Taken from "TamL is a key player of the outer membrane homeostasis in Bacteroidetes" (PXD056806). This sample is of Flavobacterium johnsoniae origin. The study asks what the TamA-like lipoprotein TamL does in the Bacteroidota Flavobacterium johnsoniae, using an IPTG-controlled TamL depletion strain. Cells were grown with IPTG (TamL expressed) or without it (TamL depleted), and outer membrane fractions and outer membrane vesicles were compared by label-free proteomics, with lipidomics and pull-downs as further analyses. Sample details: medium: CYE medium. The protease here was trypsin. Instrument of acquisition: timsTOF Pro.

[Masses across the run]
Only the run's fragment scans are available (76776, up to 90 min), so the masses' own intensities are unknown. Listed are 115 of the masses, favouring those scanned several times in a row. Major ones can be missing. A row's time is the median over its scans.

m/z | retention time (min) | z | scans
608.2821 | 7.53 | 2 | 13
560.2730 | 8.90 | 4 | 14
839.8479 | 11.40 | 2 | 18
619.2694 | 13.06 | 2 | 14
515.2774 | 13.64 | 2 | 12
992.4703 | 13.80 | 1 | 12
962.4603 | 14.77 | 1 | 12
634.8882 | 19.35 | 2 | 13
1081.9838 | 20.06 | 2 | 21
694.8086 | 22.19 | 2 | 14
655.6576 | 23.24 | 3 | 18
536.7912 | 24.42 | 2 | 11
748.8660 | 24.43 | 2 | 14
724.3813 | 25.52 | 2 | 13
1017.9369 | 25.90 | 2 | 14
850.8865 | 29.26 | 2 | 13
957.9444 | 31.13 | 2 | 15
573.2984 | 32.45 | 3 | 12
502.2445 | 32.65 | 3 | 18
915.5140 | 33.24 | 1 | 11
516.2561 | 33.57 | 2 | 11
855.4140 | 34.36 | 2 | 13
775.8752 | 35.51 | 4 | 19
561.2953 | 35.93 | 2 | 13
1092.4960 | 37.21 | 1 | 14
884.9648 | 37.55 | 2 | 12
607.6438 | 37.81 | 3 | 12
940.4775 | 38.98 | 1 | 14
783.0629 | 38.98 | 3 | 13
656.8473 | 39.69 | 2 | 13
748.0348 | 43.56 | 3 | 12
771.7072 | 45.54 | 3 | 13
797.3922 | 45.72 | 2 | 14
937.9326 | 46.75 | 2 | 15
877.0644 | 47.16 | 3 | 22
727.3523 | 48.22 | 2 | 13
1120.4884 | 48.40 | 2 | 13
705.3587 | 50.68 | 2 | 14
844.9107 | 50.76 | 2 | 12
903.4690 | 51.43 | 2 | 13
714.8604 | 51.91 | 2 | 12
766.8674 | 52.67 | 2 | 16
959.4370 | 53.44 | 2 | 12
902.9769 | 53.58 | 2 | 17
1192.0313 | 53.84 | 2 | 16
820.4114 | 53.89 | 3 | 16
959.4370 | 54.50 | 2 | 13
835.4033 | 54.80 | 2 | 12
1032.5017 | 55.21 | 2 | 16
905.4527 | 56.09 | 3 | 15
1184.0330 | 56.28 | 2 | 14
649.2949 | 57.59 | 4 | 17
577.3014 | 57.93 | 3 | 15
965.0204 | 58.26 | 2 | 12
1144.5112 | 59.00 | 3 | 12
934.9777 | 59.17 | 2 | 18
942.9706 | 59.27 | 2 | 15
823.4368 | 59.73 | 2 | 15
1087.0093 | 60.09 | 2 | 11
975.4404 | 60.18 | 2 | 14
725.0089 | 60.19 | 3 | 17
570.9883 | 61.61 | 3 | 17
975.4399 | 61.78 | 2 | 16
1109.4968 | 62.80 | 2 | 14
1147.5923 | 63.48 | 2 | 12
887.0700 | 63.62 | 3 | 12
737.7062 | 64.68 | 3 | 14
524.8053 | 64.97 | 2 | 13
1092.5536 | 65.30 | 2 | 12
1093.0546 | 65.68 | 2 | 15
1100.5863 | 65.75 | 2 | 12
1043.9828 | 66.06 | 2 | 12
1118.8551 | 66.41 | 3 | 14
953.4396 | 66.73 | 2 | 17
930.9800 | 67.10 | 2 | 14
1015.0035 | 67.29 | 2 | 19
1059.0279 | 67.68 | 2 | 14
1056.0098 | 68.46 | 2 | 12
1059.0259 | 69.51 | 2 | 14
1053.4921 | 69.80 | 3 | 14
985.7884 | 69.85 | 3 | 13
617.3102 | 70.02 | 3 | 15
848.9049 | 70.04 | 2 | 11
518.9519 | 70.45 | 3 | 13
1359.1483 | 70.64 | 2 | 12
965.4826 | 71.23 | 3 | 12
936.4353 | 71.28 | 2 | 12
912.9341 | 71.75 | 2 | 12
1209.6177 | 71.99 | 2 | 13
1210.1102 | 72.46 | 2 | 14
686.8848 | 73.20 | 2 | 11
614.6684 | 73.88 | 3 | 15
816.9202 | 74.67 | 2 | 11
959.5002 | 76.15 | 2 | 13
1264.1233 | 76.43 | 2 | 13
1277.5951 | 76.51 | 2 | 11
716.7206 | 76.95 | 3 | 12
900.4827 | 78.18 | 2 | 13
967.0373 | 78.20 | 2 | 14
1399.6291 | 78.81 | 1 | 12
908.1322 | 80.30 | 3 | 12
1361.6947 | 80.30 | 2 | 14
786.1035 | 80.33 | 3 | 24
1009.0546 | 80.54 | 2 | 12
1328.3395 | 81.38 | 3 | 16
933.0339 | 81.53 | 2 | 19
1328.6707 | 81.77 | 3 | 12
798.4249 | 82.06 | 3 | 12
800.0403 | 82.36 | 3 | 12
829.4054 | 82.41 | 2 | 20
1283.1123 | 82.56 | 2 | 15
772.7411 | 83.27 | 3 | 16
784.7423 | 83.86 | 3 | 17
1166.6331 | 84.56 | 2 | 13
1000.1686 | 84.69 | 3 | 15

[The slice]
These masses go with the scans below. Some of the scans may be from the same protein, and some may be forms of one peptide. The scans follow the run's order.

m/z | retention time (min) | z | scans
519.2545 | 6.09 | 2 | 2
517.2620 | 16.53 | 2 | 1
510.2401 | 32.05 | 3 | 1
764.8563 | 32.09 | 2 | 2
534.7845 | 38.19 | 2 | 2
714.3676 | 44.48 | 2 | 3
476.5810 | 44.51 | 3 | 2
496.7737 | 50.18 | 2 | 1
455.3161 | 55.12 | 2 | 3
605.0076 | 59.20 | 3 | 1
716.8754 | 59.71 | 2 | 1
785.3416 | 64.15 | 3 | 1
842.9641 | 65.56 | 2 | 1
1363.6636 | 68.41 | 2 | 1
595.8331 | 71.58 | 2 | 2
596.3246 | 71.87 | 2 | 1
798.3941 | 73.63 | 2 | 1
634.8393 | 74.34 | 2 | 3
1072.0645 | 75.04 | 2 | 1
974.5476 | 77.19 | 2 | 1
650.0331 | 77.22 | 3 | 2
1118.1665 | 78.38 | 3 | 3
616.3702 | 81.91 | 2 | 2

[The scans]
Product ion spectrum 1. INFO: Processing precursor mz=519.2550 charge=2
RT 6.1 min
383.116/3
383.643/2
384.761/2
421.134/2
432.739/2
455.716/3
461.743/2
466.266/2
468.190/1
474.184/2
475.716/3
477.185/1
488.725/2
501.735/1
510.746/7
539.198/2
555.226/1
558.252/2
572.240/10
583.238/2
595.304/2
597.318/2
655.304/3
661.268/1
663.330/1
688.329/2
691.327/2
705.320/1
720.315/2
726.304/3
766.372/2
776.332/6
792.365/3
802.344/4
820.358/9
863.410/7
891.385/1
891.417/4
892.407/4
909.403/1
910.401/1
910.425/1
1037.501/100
Peak annotations: 466.266 = y4, 595.304 = y5, 766.372 = y7, 461.743 = y8^2, 572.240 = b5, 820.358 = b7, 891.385 = b8, 555.226 = b5-17, 802.344 = b7-18, 792.365 = a7, 510.746 = prec-17^2, 1037.501 = prec
Possible sequences:
* DRNGEFTAK (99%)
From: DUF3570 domain-containing protein (Fjoh_3759, A5FDE8)

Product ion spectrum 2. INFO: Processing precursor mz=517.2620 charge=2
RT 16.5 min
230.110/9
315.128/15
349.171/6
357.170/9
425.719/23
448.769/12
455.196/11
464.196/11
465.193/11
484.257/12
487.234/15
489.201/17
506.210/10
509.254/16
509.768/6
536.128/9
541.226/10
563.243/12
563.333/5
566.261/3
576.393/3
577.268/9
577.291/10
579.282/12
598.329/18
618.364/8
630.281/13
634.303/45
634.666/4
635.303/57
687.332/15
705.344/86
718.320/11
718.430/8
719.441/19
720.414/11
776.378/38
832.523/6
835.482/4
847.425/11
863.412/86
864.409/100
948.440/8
Peak annotations: 349.171 = y3, 464.196 = y4, 577.291 = y5, 634.303 = y6, 705.344 = y7, 776.378 = y8, 863.412 = y9, 687.332 = y7-18
Possible sequences:
* AVSAAGLDDSK (99%)
From: Fibronectin, type III domain protein (Fjoh_0183, A5FNJ9)

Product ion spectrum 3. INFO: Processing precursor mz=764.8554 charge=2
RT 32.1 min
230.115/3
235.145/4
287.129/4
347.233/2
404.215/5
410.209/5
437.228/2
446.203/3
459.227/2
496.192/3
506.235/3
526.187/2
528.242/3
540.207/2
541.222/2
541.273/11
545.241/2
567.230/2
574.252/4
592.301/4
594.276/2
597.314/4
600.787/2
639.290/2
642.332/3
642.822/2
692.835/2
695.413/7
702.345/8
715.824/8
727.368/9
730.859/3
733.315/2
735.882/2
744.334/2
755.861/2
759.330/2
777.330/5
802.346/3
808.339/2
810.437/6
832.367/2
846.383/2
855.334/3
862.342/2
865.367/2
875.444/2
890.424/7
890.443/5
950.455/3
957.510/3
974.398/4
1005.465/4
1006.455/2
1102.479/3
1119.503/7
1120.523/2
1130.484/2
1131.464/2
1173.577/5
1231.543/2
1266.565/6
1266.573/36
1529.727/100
Peak annotations: 404.215 = y3, 541.273 = y4, 727.368 = y6, 890.443 = y7, 1005.465 = y8, 1119.503 = y9, 1266.573 = y10, 410.209 = b3, 639.290 = b5, 802.346 = b6, 1102.479 = y9-17, 506.235 = b4-18, 235.145 = a2, 755.861 = prec-18^2, 540.207 = internal-YFND
Possible sequences:
* VYFNDYSVHQEK (99%)
From: DUF3570 domain-containing protein (Fjoh_3759, A5FDE8)

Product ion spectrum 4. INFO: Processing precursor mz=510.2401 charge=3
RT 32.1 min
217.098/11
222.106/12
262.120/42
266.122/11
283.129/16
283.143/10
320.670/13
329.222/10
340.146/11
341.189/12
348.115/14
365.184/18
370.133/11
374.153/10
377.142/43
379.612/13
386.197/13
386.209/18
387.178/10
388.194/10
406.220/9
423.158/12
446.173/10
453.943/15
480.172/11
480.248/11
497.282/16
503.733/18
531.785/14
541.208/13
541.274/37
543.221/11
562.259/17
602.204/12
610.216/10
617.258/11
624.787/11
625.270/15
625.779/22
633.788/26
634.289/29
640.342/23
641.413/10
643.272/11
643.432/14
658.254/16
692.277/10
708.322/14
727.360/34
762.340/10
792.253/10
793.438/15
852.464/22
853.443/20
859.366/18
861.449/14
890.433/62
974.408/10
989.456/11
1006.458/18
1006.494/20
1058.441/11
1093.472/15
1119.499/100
The same neutral mass as scan 3, in a different charge state and at about the same time. The peaks in common include that scan's y4, y6, y7 and y9.
Peak annotations: 541.274 = y4, 640.342 = y5, 320.670 = y5^2, 727.360 = y6, 890.433 = y7, 1119.499 = y9, 633.788 = y10^2, 386.209 = y3-18, 624.787 = y10-18^2, 625.270 = y10-17^2, 377.142 = internal-FND, 480.172 = internal-NDYS, 634.289 = y10^2 isotope
Possible sequences:
* VYFNDYSVHQEK (99%)
From: DUF3570 domain-containing protein (Fjoh_3759, A5FDE8)

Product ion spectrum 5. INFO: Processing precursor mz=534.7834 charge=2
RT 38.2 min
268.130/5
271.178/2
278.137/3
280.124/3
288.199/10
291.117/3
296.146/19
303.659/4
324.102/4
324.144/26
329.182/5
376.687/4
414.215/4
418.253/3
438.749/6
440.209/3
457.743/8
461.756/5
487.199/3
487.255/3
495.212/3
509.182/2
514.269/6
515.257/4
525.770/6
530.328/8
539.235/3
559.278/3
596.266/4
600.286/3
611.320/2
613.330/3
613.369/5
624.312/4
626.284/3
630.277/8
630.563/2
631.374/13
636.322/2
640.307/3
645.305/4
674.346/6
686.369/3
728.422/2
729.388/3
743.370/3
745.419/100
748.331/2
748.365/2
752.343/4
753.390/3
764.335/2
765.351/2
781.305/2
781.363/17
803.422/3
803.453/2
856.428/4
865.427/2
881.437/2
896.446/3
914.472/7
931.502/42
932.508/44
Peak annotations: 288.199 = y2, 530.328 = y4, 631.374 = y5, 745.419 = y6, 931.502 = y7, 324.144 = b2, 539.235 = b4, 781.363 = b6, 271.178 = y2-17, 613.369 = y5-18, 914.472 = y7-17, 457.743 = y7-17^2, 764.335 = b6-17, 296.146 = a2, 525.770 = prec-18^2, 329.182 = internal-NTL, 515.257 = internal-WNTL, 932.508 = y7 isotope
Possible sequences:
* HWNTLEIR (99%)
From: DUF3570 domain-containing protein (Fjoh_3759, A5FDE8)

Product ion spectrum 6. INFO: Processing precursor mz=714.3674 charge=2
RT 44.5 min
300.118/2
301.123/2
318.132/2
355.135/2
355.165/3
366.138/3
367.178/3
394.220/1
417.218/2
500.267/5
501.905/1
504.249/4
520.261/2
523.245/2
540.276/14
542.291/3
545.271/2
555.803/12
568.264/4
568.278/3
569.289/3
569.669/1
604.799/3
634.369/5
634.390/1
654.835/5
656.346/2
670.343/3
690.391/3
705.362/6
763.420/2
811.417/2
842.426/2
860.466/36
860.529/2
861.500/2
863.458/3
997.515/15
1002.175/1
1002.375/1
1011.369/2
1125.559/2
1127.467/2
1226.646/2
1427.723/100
Peak annotations: 634.369 = y6, 763.420 = y7, 860.466 = y8, 997.515 = y9, 555.803 = y10^2, 318.132 = b3, 568.278 = b5, 604.799 = y11-17^2, 654.835 = y12-18^2, 300.118 = b3-18, 540.276 = a5, 705.362 = prec-18^2, 355.165 = internal-PEGA
Possible sequences:
* TTDIHPEGAIFAR (90%)
From: Peptidase subfamily M20A peptidase dimerisation domain protein (Fjoh_1360, A5FK78)

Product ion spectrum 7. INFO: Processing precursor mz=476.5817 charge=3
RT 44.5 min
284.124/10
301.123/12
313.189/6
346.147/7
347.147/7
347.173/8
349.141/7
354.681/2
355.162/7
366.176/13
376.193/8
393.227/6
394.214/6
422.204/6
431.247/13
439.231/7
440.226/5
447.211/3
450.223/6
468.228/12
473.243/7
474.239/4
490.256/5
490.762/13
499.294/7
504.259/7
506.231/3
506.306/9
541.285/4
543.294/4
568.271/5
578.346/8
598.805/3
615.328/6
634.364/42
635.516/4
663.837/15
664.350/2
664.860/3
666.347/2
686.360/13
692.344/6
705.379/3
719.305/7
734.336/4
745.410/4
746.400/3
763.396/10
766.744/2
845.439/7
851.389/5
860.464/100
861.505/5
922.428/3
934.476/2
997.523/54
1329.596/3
Same neutral mass as scan 6, in a different charge state and at about the same time. Recurring here: that scan's b5, y6, y8 and y9.
Peak annotations: 393.227 = y3, 506.306 = y4, 634.364 = y6, 763.396 = y7, 860.464 = y8, 997.523 = y9, 663.837 = y12^2, 568.271 = b5, 851.389 = b8, 922.428 = b9, 376.193 = y3-17, 745.410 = y7-18, 490.256 = y9-18^2, 284.124 = internal-PEG, 355.162 = internal-PEGA, 366.176 = internal-DIH
Possible sequences:
* TTDIHPEGAIFAR (99%)
From: Peptidase subfamily M20A peptidase dimerisation domain protein (Fjoh_1360, A5FK78)

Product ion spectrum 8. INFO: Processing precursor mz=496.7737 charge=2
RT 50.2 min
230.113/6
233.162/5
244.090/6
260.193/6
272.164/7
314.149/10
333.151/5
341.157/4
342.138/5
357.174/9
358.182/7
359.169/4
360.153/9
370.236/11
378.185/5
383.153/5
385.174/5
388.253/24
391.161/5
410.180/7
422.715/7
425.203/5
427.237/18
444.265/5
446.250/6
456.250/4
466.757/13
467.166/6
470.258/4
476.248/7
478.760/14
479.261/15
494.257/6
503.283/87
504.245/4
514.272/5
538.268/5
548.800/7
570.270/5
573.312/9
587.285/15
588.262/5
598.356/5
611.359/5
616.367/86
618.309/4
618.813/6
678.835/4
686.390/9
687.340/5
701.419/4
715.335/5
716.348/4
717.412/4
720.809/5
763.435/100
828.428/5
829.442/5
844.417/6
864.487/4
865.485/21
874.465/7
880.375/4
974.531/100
Peak annotations: 260.193 = y2, 388.253 = y3, 503.283 = y4, 616.367 = y5, 763.435 = y6, 864.487 = y7, 230.113 = b2, 598.356 = y5-18, 359.169 = b3-18, 360.153 = b3-17, 587.285 = b5-18, 588.262 = b5-17, 715.335 = b6-18, 828.428 = b7-18, 357.174 = internal-IDQ, 470.258 = internal-IDQL, 504.245 = internal-FIDQ
Possible sequences:
* QTFIDQLK (99%)
From: DUF3570 domain-containing protein (Fjoh_3759, A5FDE8)

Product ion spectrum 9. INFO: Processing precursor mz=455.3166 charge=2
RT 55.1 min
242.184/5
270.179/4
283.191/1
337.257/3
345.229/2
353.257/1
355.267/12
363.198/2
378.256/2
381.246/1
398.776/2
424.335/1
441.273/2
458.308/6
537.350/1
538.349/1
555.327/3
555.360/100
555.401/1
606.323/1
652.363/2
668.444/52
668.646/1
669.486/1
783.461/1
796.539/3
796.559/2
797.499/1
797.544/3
Peak annotations: 345.229 = y3, 458.308 = y4, 555.360 = y5, 668.444 = y6, 796.539 = y7, 398.776 = y7^2, 242.184 = b2, 355.267 = b3, 337.257 = b3-18, 381.246 = internal-IPLG
Possible sequences:
* LKIPLGIR (99%)
From: DUF3570 domain-containing protein (Fjoh_3759, A5FDE8)

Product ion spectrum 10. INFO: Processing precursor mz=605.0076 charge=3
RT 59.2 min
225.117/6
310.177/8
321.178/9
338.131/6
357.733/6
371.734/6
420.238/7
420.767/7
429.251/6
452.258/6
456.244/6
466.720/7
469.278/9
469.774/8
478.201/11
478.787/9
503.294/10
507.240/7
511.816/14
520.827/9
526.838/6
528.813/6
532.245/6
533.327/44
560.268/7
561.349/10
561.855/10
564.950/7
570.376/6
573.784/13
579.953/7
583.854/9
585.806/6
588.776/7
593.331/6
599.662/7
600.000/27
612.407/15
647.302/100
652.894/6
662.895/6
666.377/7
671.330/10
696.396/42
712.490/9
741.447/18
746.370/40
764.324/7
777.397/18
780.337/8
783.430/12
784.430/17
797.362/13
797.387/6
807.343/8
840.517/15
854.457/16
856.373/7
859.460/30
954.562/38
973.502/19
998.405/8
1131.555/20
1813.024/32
Peak annotations: 310.177 = y2, 560.268 = y4, 647.302 = y5, 746.370 = y6, 859.460 = y7, 973.502 = y8, 612.407 = b5, 741.447 = b6, 840.517 = b7, 420.767 = b7^2, 954.562 = b8, 583.854 = b10^2, 469.278 = b8-17^2, 456.244 = internal-EVNL
Possible sequences:
* KLKLEEVNLVSSYYK (99%)
From: DUF3570 domain-containing protein (Fjoh_3759, A5FDE8)

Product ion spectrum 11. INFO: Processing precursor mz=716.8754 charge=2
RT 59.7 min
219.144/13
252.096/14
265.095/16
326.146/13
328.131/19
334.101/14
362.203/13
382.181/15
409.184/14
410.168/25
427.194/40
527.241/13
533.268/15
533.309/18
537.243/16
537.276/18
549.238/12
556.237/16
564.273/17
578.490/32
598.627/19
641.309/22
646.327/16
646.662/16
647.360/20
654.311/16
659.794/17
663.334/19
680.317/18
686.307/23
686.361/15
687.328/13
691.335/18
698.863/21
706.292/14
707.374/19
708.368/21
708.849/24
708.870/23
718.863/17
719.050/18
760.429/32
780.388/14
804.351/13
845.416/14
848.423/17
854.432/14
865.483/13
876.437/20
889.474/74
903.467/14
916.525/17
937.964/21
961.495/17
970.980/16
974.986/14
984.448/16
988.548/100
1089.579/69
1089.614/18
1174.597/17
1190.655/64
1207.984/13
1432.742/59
Peak annotations: 533.309 = y4, 647.360 = y5, 760.429 = y6, 889.474 = y7, 988.548 = y8, 1089.579 = y9, 1190.655 = y10, 326.146 = b3-18, 427.194 = b4-18, 527.241 = b5-17, 708.368 = prec-17^2, 1432.742 = prec, 708.870 = prec-17^2 isotope
Possible sequences:
* NQTTVELNWTVK (99%)
From: Fibronectin, type III domain protein (Fjoh_0183, A5FNJ9)

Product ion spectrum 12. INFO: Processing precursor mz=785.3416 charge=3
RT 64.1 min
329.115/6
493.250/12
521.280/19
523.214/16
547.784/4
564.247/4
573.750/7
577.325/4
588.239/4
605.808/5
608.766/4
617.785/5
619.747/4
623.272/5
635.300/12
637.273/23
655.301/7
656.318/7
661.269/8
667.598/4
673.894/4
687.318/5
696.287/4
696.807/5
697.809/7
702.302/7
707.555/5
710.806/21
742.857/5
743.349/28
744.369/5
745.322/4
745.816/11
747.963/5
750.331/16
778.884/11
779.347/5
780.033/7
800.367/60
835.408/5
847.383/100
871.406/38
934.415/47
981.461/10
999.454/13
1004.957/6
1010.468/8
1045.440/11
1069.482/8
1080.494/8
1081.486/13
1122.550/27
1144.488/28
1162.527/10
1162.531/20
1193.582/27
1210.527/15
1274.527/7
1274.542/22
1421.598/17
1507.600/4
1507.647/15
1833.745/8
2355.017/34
Peak annotations: 635.300 = y5, 750.331 = y6, 847.383 = y7, 934.415 = y8, 1081.486 = y9, 1210.527 = y10, 655.301 = y11^2, 1004.957 = y17^2, 1069.482 = y18^2, 523.214 = b9^2, 1144.488 = b10, 637.273 = b11^2, 710.806 = b12^2, 1507.647 = b13, 702.302 = b12-17^2, 745.322 = b13-18^2, 745.816 = b13-17^2, 779.347 = prec-18^3
Possible sequences:
* TDENADHYVVEFSPDDPEFK (90%)
From: Fibronectin, type III domain protein (Fjoh_0183, A5FNJ9)
Probable co-eluting peptide: KPYETFGGEIAYQAGSYGFNR (3+), giving 493.250 = y4, 656.318 = y5, 743.349 = y6, 800.367 = y7, 871.406 = y8, 1122.550 = b10, 1162.531 = y10, 1193.582 = b11

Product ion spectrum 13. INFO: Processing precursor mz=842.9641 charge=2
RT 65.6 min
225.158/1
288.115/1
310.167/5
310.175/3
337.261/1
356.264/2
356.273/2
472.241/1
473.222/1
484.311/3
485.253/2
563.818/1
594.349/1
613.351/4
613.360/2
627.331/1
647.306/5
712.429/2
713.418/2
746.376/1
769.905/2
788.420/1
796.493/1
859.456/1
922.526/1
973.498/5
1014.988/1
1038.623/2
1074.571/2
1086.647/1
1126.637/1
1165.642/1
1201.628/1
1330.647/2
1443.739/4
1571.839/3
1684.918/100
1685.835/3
Relative to scan 10, this peptide measures about 128.09 Da lighter. Recurring here: that scan's y2, y5, y6, y7 and y8. Shifted by that mass: that scan's b5 to 484.311 (b4 here), b6 to 613.360 (b5 here), b7 to 712.429 (b6 here).
Peak annotations: 310.175 = y2, 647.306 = y5, 746.376 = y6, 859.456 = y7, 973.498 = y8, 1201.628 = y10, 1330.647 = y11, 1443.739 = y12, 1571.839 = y13, 484.311 = b4, 613.360 = b5, 712.429 = b6, 1038.623 = b9, 769.905 = b13^2, 225.158 = b2-17, 337.261 = b3-18, 922.526 = b8-17, 1684.918 = prec
Possible sequences:
* LKLEEVNLVSSYYK (99%)
From: DUF3570 domain-containing protein (Fjoh_3759, A5FDE8)

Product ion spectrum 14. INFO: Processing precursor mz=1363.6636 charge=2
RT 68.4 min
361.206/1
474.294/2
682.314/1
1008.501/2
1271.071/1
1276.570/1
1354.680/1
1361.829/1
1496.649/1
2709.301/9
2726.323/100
Peak annotations: 361.206 = y3, 474.294 = y4, 1354.680 = prec-18^2, 2726.323 = prec
Possible sequences:
* QDGNNSAVTGGIGSEHLTDIANTIDVK (60%)
* something else (40%)
From: DUF3570 domain-containing protein (Fjoh_3759, A5FDE8), if the peptide is right

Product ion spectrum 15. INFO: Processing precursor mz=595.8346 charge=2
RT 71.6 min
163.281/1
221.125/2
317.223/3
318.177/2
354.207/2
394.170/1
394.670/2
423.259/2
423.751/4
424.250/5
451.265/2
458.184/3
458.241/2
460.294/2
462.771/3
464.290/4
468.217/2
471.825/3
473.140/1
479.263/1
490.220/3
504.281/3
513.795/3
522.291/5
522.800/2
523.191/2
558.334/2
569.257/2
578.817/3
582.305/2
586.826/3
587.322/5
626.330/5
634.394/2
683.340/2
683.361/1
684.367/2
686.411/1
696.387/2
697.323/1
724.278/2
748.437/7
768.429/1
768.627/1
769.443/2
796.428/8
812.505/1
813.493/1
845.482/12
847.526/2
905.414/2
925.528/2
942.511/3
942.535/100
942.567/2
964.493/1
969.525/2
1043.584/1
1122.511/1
Peak annotations: 317.223 = y3, 464.290 = y4, 634.394 = y6, 748.437 = y7, 845.482 = y8, 942.535 = y9, 1043.584 = y10, 522.291 = y10^2, 925.528 = y9-17, 513.795 = y10-17^2, 221.125 = a2, 318.177 = a3, 586.826 = prec-18^2, 587.322 = prec-17^2, 479.263 = internal-PPNGI, 626.330 = internal-PPNGIF
Possible sequences:
* FTPPNGIFGLK (99%)
From: DUF3570 domain-containing protein (Fjoh_3759, A5FDE8)

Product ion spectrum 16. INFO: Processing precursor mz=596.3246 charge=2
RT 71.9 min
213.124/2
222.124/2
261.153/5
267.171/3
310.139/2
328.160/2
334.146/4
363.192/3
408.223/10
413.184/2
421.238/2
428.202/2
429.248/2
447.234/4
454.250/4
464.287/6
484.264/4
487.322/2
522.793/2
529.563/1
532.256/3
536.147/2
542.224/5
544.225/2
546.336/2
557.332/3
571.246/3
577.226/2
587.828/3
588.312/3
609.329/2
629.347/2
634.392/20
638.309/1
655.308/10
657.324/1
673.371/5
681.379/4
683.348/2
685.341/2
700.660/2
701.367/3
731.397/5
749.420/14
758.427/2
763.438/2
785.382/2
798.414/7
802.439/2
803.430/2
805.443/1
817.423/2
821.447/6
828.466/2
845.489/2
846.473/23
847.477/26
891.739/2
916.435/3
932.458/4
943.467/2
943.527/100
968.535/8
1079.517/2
Compared with scan 15, the neutral mass is about 0.98 Da heavier. Shared peaks include that scan's y4 and y6. Moved by the same mass, divided by the ion's charge: scan 15's y7 to 749.420, y8 to 846.473, y9 to 943.527, y10^2 to 522.793.
Peak annotations: 464.287 = y4, 634.392 = y6, 749.420 = y7, 846.473 = y8, 943.527 = y9, 522.793 = y10^2, 932.458 = b9, 310.139 = internal-PPN(deam)
Possible sequences:
* FTPPN(deam)GIFGLK (99%)
From: DUF3570 domain-containing protein (Fjoh_3759, A5FDE8)

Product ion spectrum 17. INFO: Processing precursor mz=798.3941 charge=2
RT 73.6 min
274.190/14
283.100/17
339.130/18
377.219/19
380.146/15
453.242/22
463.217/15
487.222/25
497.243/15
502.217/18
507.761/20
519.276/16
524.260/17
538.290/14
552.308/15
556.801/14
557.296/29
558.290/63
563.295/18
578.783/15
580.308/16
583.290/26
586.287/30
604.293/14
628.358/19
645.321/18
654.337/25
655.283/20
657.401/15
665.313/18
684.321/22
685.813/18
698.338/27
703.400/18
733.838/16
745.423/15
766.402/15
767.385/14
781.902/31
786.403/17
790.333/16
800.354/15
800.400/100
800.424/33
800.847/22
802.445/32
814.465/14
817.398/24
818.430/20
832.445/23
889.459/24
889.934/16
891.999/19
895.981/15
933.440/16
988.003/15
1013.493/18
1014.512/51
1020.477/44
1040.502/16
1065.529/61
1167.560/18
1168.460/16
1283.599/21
Peak annotations: 519.276 = y5, 703.400 = y7, 818.430 = y8, 933.440 = y9, 1020.477 = y10, 1167.560 = y11, 698.338 = y13^2, 800.424 = y8-18, 558.290 = b5-18, 645.321 = b6-18
Possible sequences:
* SILDFSDDAITAAEK (99%)
From: Cysteine--tRNA ligase (cysS, A5FHM5)

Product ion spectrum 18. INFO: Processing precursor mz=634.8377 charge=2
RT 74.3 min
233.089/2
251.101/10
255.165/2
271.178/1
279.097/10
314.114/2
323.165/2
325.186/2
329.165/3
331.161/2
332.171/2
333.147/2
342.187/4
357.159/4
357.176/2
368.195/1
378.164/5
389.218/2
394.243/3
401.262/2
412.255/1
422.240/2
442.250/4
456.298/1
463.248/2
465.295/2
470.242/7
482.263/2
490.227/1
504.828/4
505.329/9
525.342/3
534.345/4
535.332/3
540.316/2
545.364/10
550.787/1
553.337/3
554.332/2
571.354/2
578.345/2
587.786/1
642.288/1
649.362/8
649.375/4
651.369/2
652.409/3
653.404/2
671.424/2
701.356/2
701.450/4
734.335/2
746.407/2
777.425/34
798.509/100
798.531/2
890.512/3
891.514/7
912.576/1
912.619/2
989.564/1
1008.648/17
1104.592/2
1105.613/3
Peak annotations: nothing assigned
Possible sequences: unassigned
Several fragments fit a peptide of similar m/z: YDVIQDFVIR (2+), giving 279.097 = b2, 378.164 = b3, 649.362 = y5, 734.335 = b6, 777.425 = y6, 890.512 = y7

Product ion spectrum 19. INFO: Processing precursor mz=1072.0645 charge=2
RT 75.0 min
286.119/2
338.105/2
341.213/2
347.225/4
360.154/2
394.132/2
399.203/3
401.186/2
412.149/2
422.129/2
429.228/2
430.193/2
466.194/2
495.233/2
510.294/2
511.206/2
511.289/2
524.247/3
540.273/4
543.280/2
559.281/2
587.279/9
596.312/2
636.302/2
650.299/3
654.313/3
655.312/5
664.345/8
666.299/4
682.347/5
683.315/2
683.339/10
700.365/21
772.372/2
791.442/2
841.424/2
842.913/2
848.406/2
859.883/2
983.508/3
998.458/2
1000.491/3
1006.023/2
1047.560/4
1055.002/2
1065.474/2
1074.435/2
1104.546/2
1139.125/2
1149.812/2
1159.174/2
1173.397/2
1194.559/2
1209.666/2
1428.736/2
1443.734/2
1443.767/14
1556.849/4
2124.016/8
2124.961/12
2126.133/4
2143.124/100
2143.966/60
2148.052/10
Peak annotations: 347.225 = y3, 1047.560 = y10, 1443.767 = y14, 1556.849 = y15, 360.154 = b4, 587.279 = b6, 700.365 = b7, 1209.666 = b12, 682.347 = b7-18, 683.339 = b7-17, 559.281 = a6, 2143.124 = prec
Possible sequences:
* STGNNILPGEILSGDNTILSK (90%)
From: Cysteine--tRNA ligase (cysS, A5FHM5)

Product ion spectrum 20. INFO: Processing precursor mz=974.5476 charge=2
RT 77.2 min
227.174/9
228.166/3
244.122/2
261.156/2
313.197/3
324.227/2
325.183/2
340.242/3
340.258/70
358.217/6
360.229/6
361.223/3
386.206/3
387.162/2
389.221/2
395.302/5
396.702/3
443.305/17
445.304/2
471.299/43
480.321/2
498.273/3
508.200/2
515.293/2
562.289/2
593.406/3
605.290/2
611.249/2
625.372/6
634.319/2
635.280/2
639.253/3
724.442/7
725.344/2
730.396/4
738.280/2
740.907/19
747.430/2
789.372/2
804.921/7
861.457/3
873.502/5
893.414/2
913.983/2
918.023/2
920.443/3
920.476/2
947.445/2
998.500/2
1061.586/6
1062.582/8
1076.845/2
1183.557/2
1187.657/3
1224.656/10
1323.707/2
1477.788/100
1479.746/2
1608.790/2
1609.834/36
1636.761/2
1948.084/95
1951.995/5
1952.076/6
Peak annotations: 261.156 = y2, 360.229 = y3, 873.502 = y8, 1061.586 = y10, 1224.656 = y11, 1323.707 = y12, 1477.788 = y14, 804.921 = y15^2, 861.457 = y16^2, 227.174 = b2, 340.258 = b3, 471.299 = b4, 625.372 = b6, 724.442 = b7, 730.396 = y14-18^2, 443.305 = a4, 1948.084 = prec, 358.217 = internal-LLM, 605.290 = internal-PGVYST, 1062.582 = y10 isotope
Possible sequences:
* LLLMPGVYSTTGEIIVNK (99%)
From: Fibronectin, type III domain protein (Fjoh_0183, A5FNJ9)

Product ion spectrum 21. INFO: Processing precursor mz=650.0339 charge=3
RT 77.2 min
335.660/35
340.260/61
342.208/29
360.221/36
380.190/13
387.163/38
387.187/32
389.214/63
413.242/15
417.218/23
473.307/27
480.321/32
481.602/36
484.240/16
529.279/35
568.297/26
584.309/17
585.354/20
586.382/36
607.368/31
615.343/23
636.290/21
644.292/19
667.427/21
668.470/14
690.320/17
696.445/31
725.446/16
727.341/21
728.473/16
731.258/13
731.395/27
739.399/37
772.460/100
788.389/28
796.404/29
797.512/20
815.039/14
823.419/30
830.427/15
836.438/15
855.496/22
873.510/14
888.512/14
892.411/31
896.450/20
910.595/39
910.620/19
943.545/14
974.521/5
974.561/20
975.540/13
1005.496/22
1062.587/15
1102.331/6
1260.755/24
Same neutral mass as scan 20, in a different charge state and at about the same time. Recurring here: that scan's b3, y3 and y8.
Peak annotations: 360.221 = y3, 473.307 = y4, 586.382 = y5, 772.460 = y7, 873.510 = y8, 974.561 = y9, 739.399 = y14^2, 340.260 = b3, 974.521 = b9, 855.496 = y8-18, 796.404 = y15-17^2, 607.368 = b6-18, 413.242 = internal-GEII
Possible sequences:
* LLLMPGVYSTTGEIIVNK (90%)
From: Fibronectin, type III domain protein (Fjoh_0183, A5FNJ9)

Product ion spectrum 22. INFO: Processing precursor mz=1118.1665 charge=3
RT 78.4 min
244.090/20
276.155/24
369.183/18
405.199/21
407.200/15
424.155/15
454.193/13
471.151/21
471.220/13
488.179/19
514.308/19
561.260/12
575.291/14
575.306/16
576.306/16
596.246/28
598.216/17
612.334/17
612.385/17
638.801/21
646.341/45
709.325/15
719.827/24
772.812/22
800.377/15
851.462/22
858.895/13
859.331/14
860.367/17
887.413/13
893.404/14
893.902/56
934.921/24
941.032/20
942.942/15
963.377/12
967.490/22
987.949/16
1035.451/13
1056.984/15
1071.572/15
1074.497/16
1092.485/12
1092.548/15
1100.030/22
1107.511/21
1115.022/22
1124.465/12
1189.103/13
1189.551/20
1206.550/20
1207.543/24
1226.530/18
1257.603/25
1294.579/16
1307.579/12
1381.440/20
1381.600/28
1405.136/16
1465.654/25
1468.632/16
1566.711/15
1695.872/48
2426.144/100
Peak annotations: nothing assigned
Possible sequences: no reliable match
Several fragments fit a peptide of similar m/z: VGYQFNDNWTVGGEFAVSSSNDETTAGIEEK (3+), giving 276.155 = y2, 405.199 = y3, 575.306 = y5, 646.341 = y6, 709.325 = b6, 1206.550 = y11, 1566.711 = y15

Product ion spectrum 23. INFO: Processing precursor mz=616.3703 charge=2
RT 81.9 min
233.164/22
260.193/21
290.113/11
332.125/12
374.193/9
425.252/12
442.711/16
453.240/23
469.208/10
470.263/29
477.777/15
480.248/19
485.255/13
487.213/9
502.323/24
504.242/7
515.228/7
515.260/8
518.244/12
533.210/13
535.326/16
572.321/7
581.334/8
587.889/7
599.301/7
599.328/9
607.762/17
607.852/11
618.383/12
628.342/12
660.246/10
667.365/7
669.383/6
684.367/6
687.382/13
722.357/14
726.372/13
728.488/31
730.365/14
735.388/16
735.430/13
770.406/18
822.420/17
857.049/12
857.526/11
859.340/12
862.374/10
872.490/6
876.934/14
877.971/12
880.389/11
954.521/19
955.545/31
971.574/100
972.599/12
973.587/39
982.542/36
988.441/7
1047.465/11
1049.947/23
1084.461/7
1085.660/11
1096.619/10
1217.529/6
Peak annotations: 260.193 = y2, 502.323 = y4, 728.488 = y6, 857.526 = y7, 971.574 = y8, 504.242 = b4, 477.777 = y8-17^2, 487.213 = b4-17, 954.521 = b8-18, 233.164 = a2, 607.852 = prec-17^2, 485.255 = internal-ELIE
Possible sequences:
* FINELIELLK (99%)
From: Peptidase subfamily M20A peptidase dimerisation domain protein (Fjoh_1360, A5FK78)

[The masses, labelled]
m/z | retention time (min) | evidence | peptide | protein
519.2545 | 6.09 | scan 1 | DRNGEFTAK | DUF3570 domain-containing protein (A5FDE8)
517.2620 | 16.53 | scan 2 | AVSAAGLDDSK | Fibronectin, type III domain protein (A5FNJ9)
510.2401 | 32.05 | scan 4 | VYFNDYSVHQEK | DUF3570 domain-containing protein (A5FDE8)
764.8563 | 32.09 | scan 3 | VYFNDYSVHQEK | DUF3570 domain-containing protein (A5FDE8)
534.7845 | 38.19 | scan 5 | HWNTLEIR | DUF3570 domain-containing protein (A5FDE8)
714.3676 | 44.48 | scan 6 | TTDIHPEGAIFAR | Peptidase subfamily M20A peptidase dimerisation domain protein (A5FK78)
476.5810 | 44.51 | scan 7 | TTDIHPEGAIFAR | Peptidase subfamily M20A peptidase dimerisation domain protein (A5FK78)
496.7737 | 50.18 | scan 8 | QTFIDQLK | DUF3570 domain-containing protein (A5FDE8)
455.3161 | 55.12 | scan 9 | LKIPLGIR | DUF3570 domain-containing protein (A5FDE8)
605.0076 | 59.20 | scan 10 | KLKLEEVNLVSSYYK | DUF3570 domain-containing protein (A5FDE8)
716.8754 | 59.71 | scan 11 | NQTTVELNWTVK | Fibronectin, type III domain protein (A5FNJ9)
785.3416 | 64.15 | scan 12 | TDENADHYVVEFSPDDPEFK | Fibronectin, type III domain protein (A5FNJ9)
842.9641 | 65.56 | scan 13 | LKLEEVNLVSSYYK | DUF3570 domain-containing protein (A5FDE8)
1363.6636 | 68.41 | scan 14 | QDGNNSAVTGGIGSEHLTDIANTIDVK (uncertain) | DUF3570 domain-containing protein (A5FDE8), if the peptide is right
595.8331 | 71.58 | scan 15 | FTPPNGIFGLK | DUF3570 domain-containing protein (A5FDE8)
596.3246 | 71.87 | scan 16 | FTPPN(deam)GIFGLK | DUF3570 domain-containing protein (A5FDE8)
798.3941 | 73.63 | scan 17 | SILDFSDDAITAAEK | cysS
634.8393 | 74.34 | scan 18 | unlabelled | -
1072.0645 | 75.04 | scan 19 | STGNNILPGEILSGDNTILSK | cysS
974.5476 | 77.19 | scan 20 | LLLMPGVYSTTGEIIVNK | Fibronectin, type III domain protein (A5FNJ9)
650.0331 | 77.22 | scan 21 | LLLMPGVYSTTGEIIVNK | Fibronectin, type III domain protein (A5FNJ9)
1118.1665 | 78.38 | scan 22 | unlabelled | -
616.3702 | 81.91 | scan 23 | FINELIELLK | Peptidase subfamily M20A peptidase dimerisation domain protein (A5FK78)

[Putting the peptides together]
- Scans 1, 3, 4, 5, 8, 9, 10, 13, 15 and 16: 8 peptides of DUF3570 domain-containing protein (Fjoh_3759, A5FDE8). These scans cover residues 33-47, 163-171, 173-180, 239-250, 256-263 and 354-372 of its 394 residues. Scan 14 may belong here too.
- Scans 2, 11, 12, 20 and 21: 4 peptides of Fibronectin, type III domain protein (Fjoh_0183, A5FNJ9). These scans cover residues 52-83, 114-124 and 243-260 of its 522 residues.
- Scans 6, 7 and 23: 2 peptides of Peptidase subfamily M20A peptidase dimerisation domain protein (Fjoh_1360, A5FK78). These scans cover residues 15-24 and 109-121 of its 463 residues.
- Scans 17 and 19: 2 peptides of Cysteine--tRNA ligase (cysS, A5FHM5). These scans cover residues 291-311 and 329-343 of its 492 residues.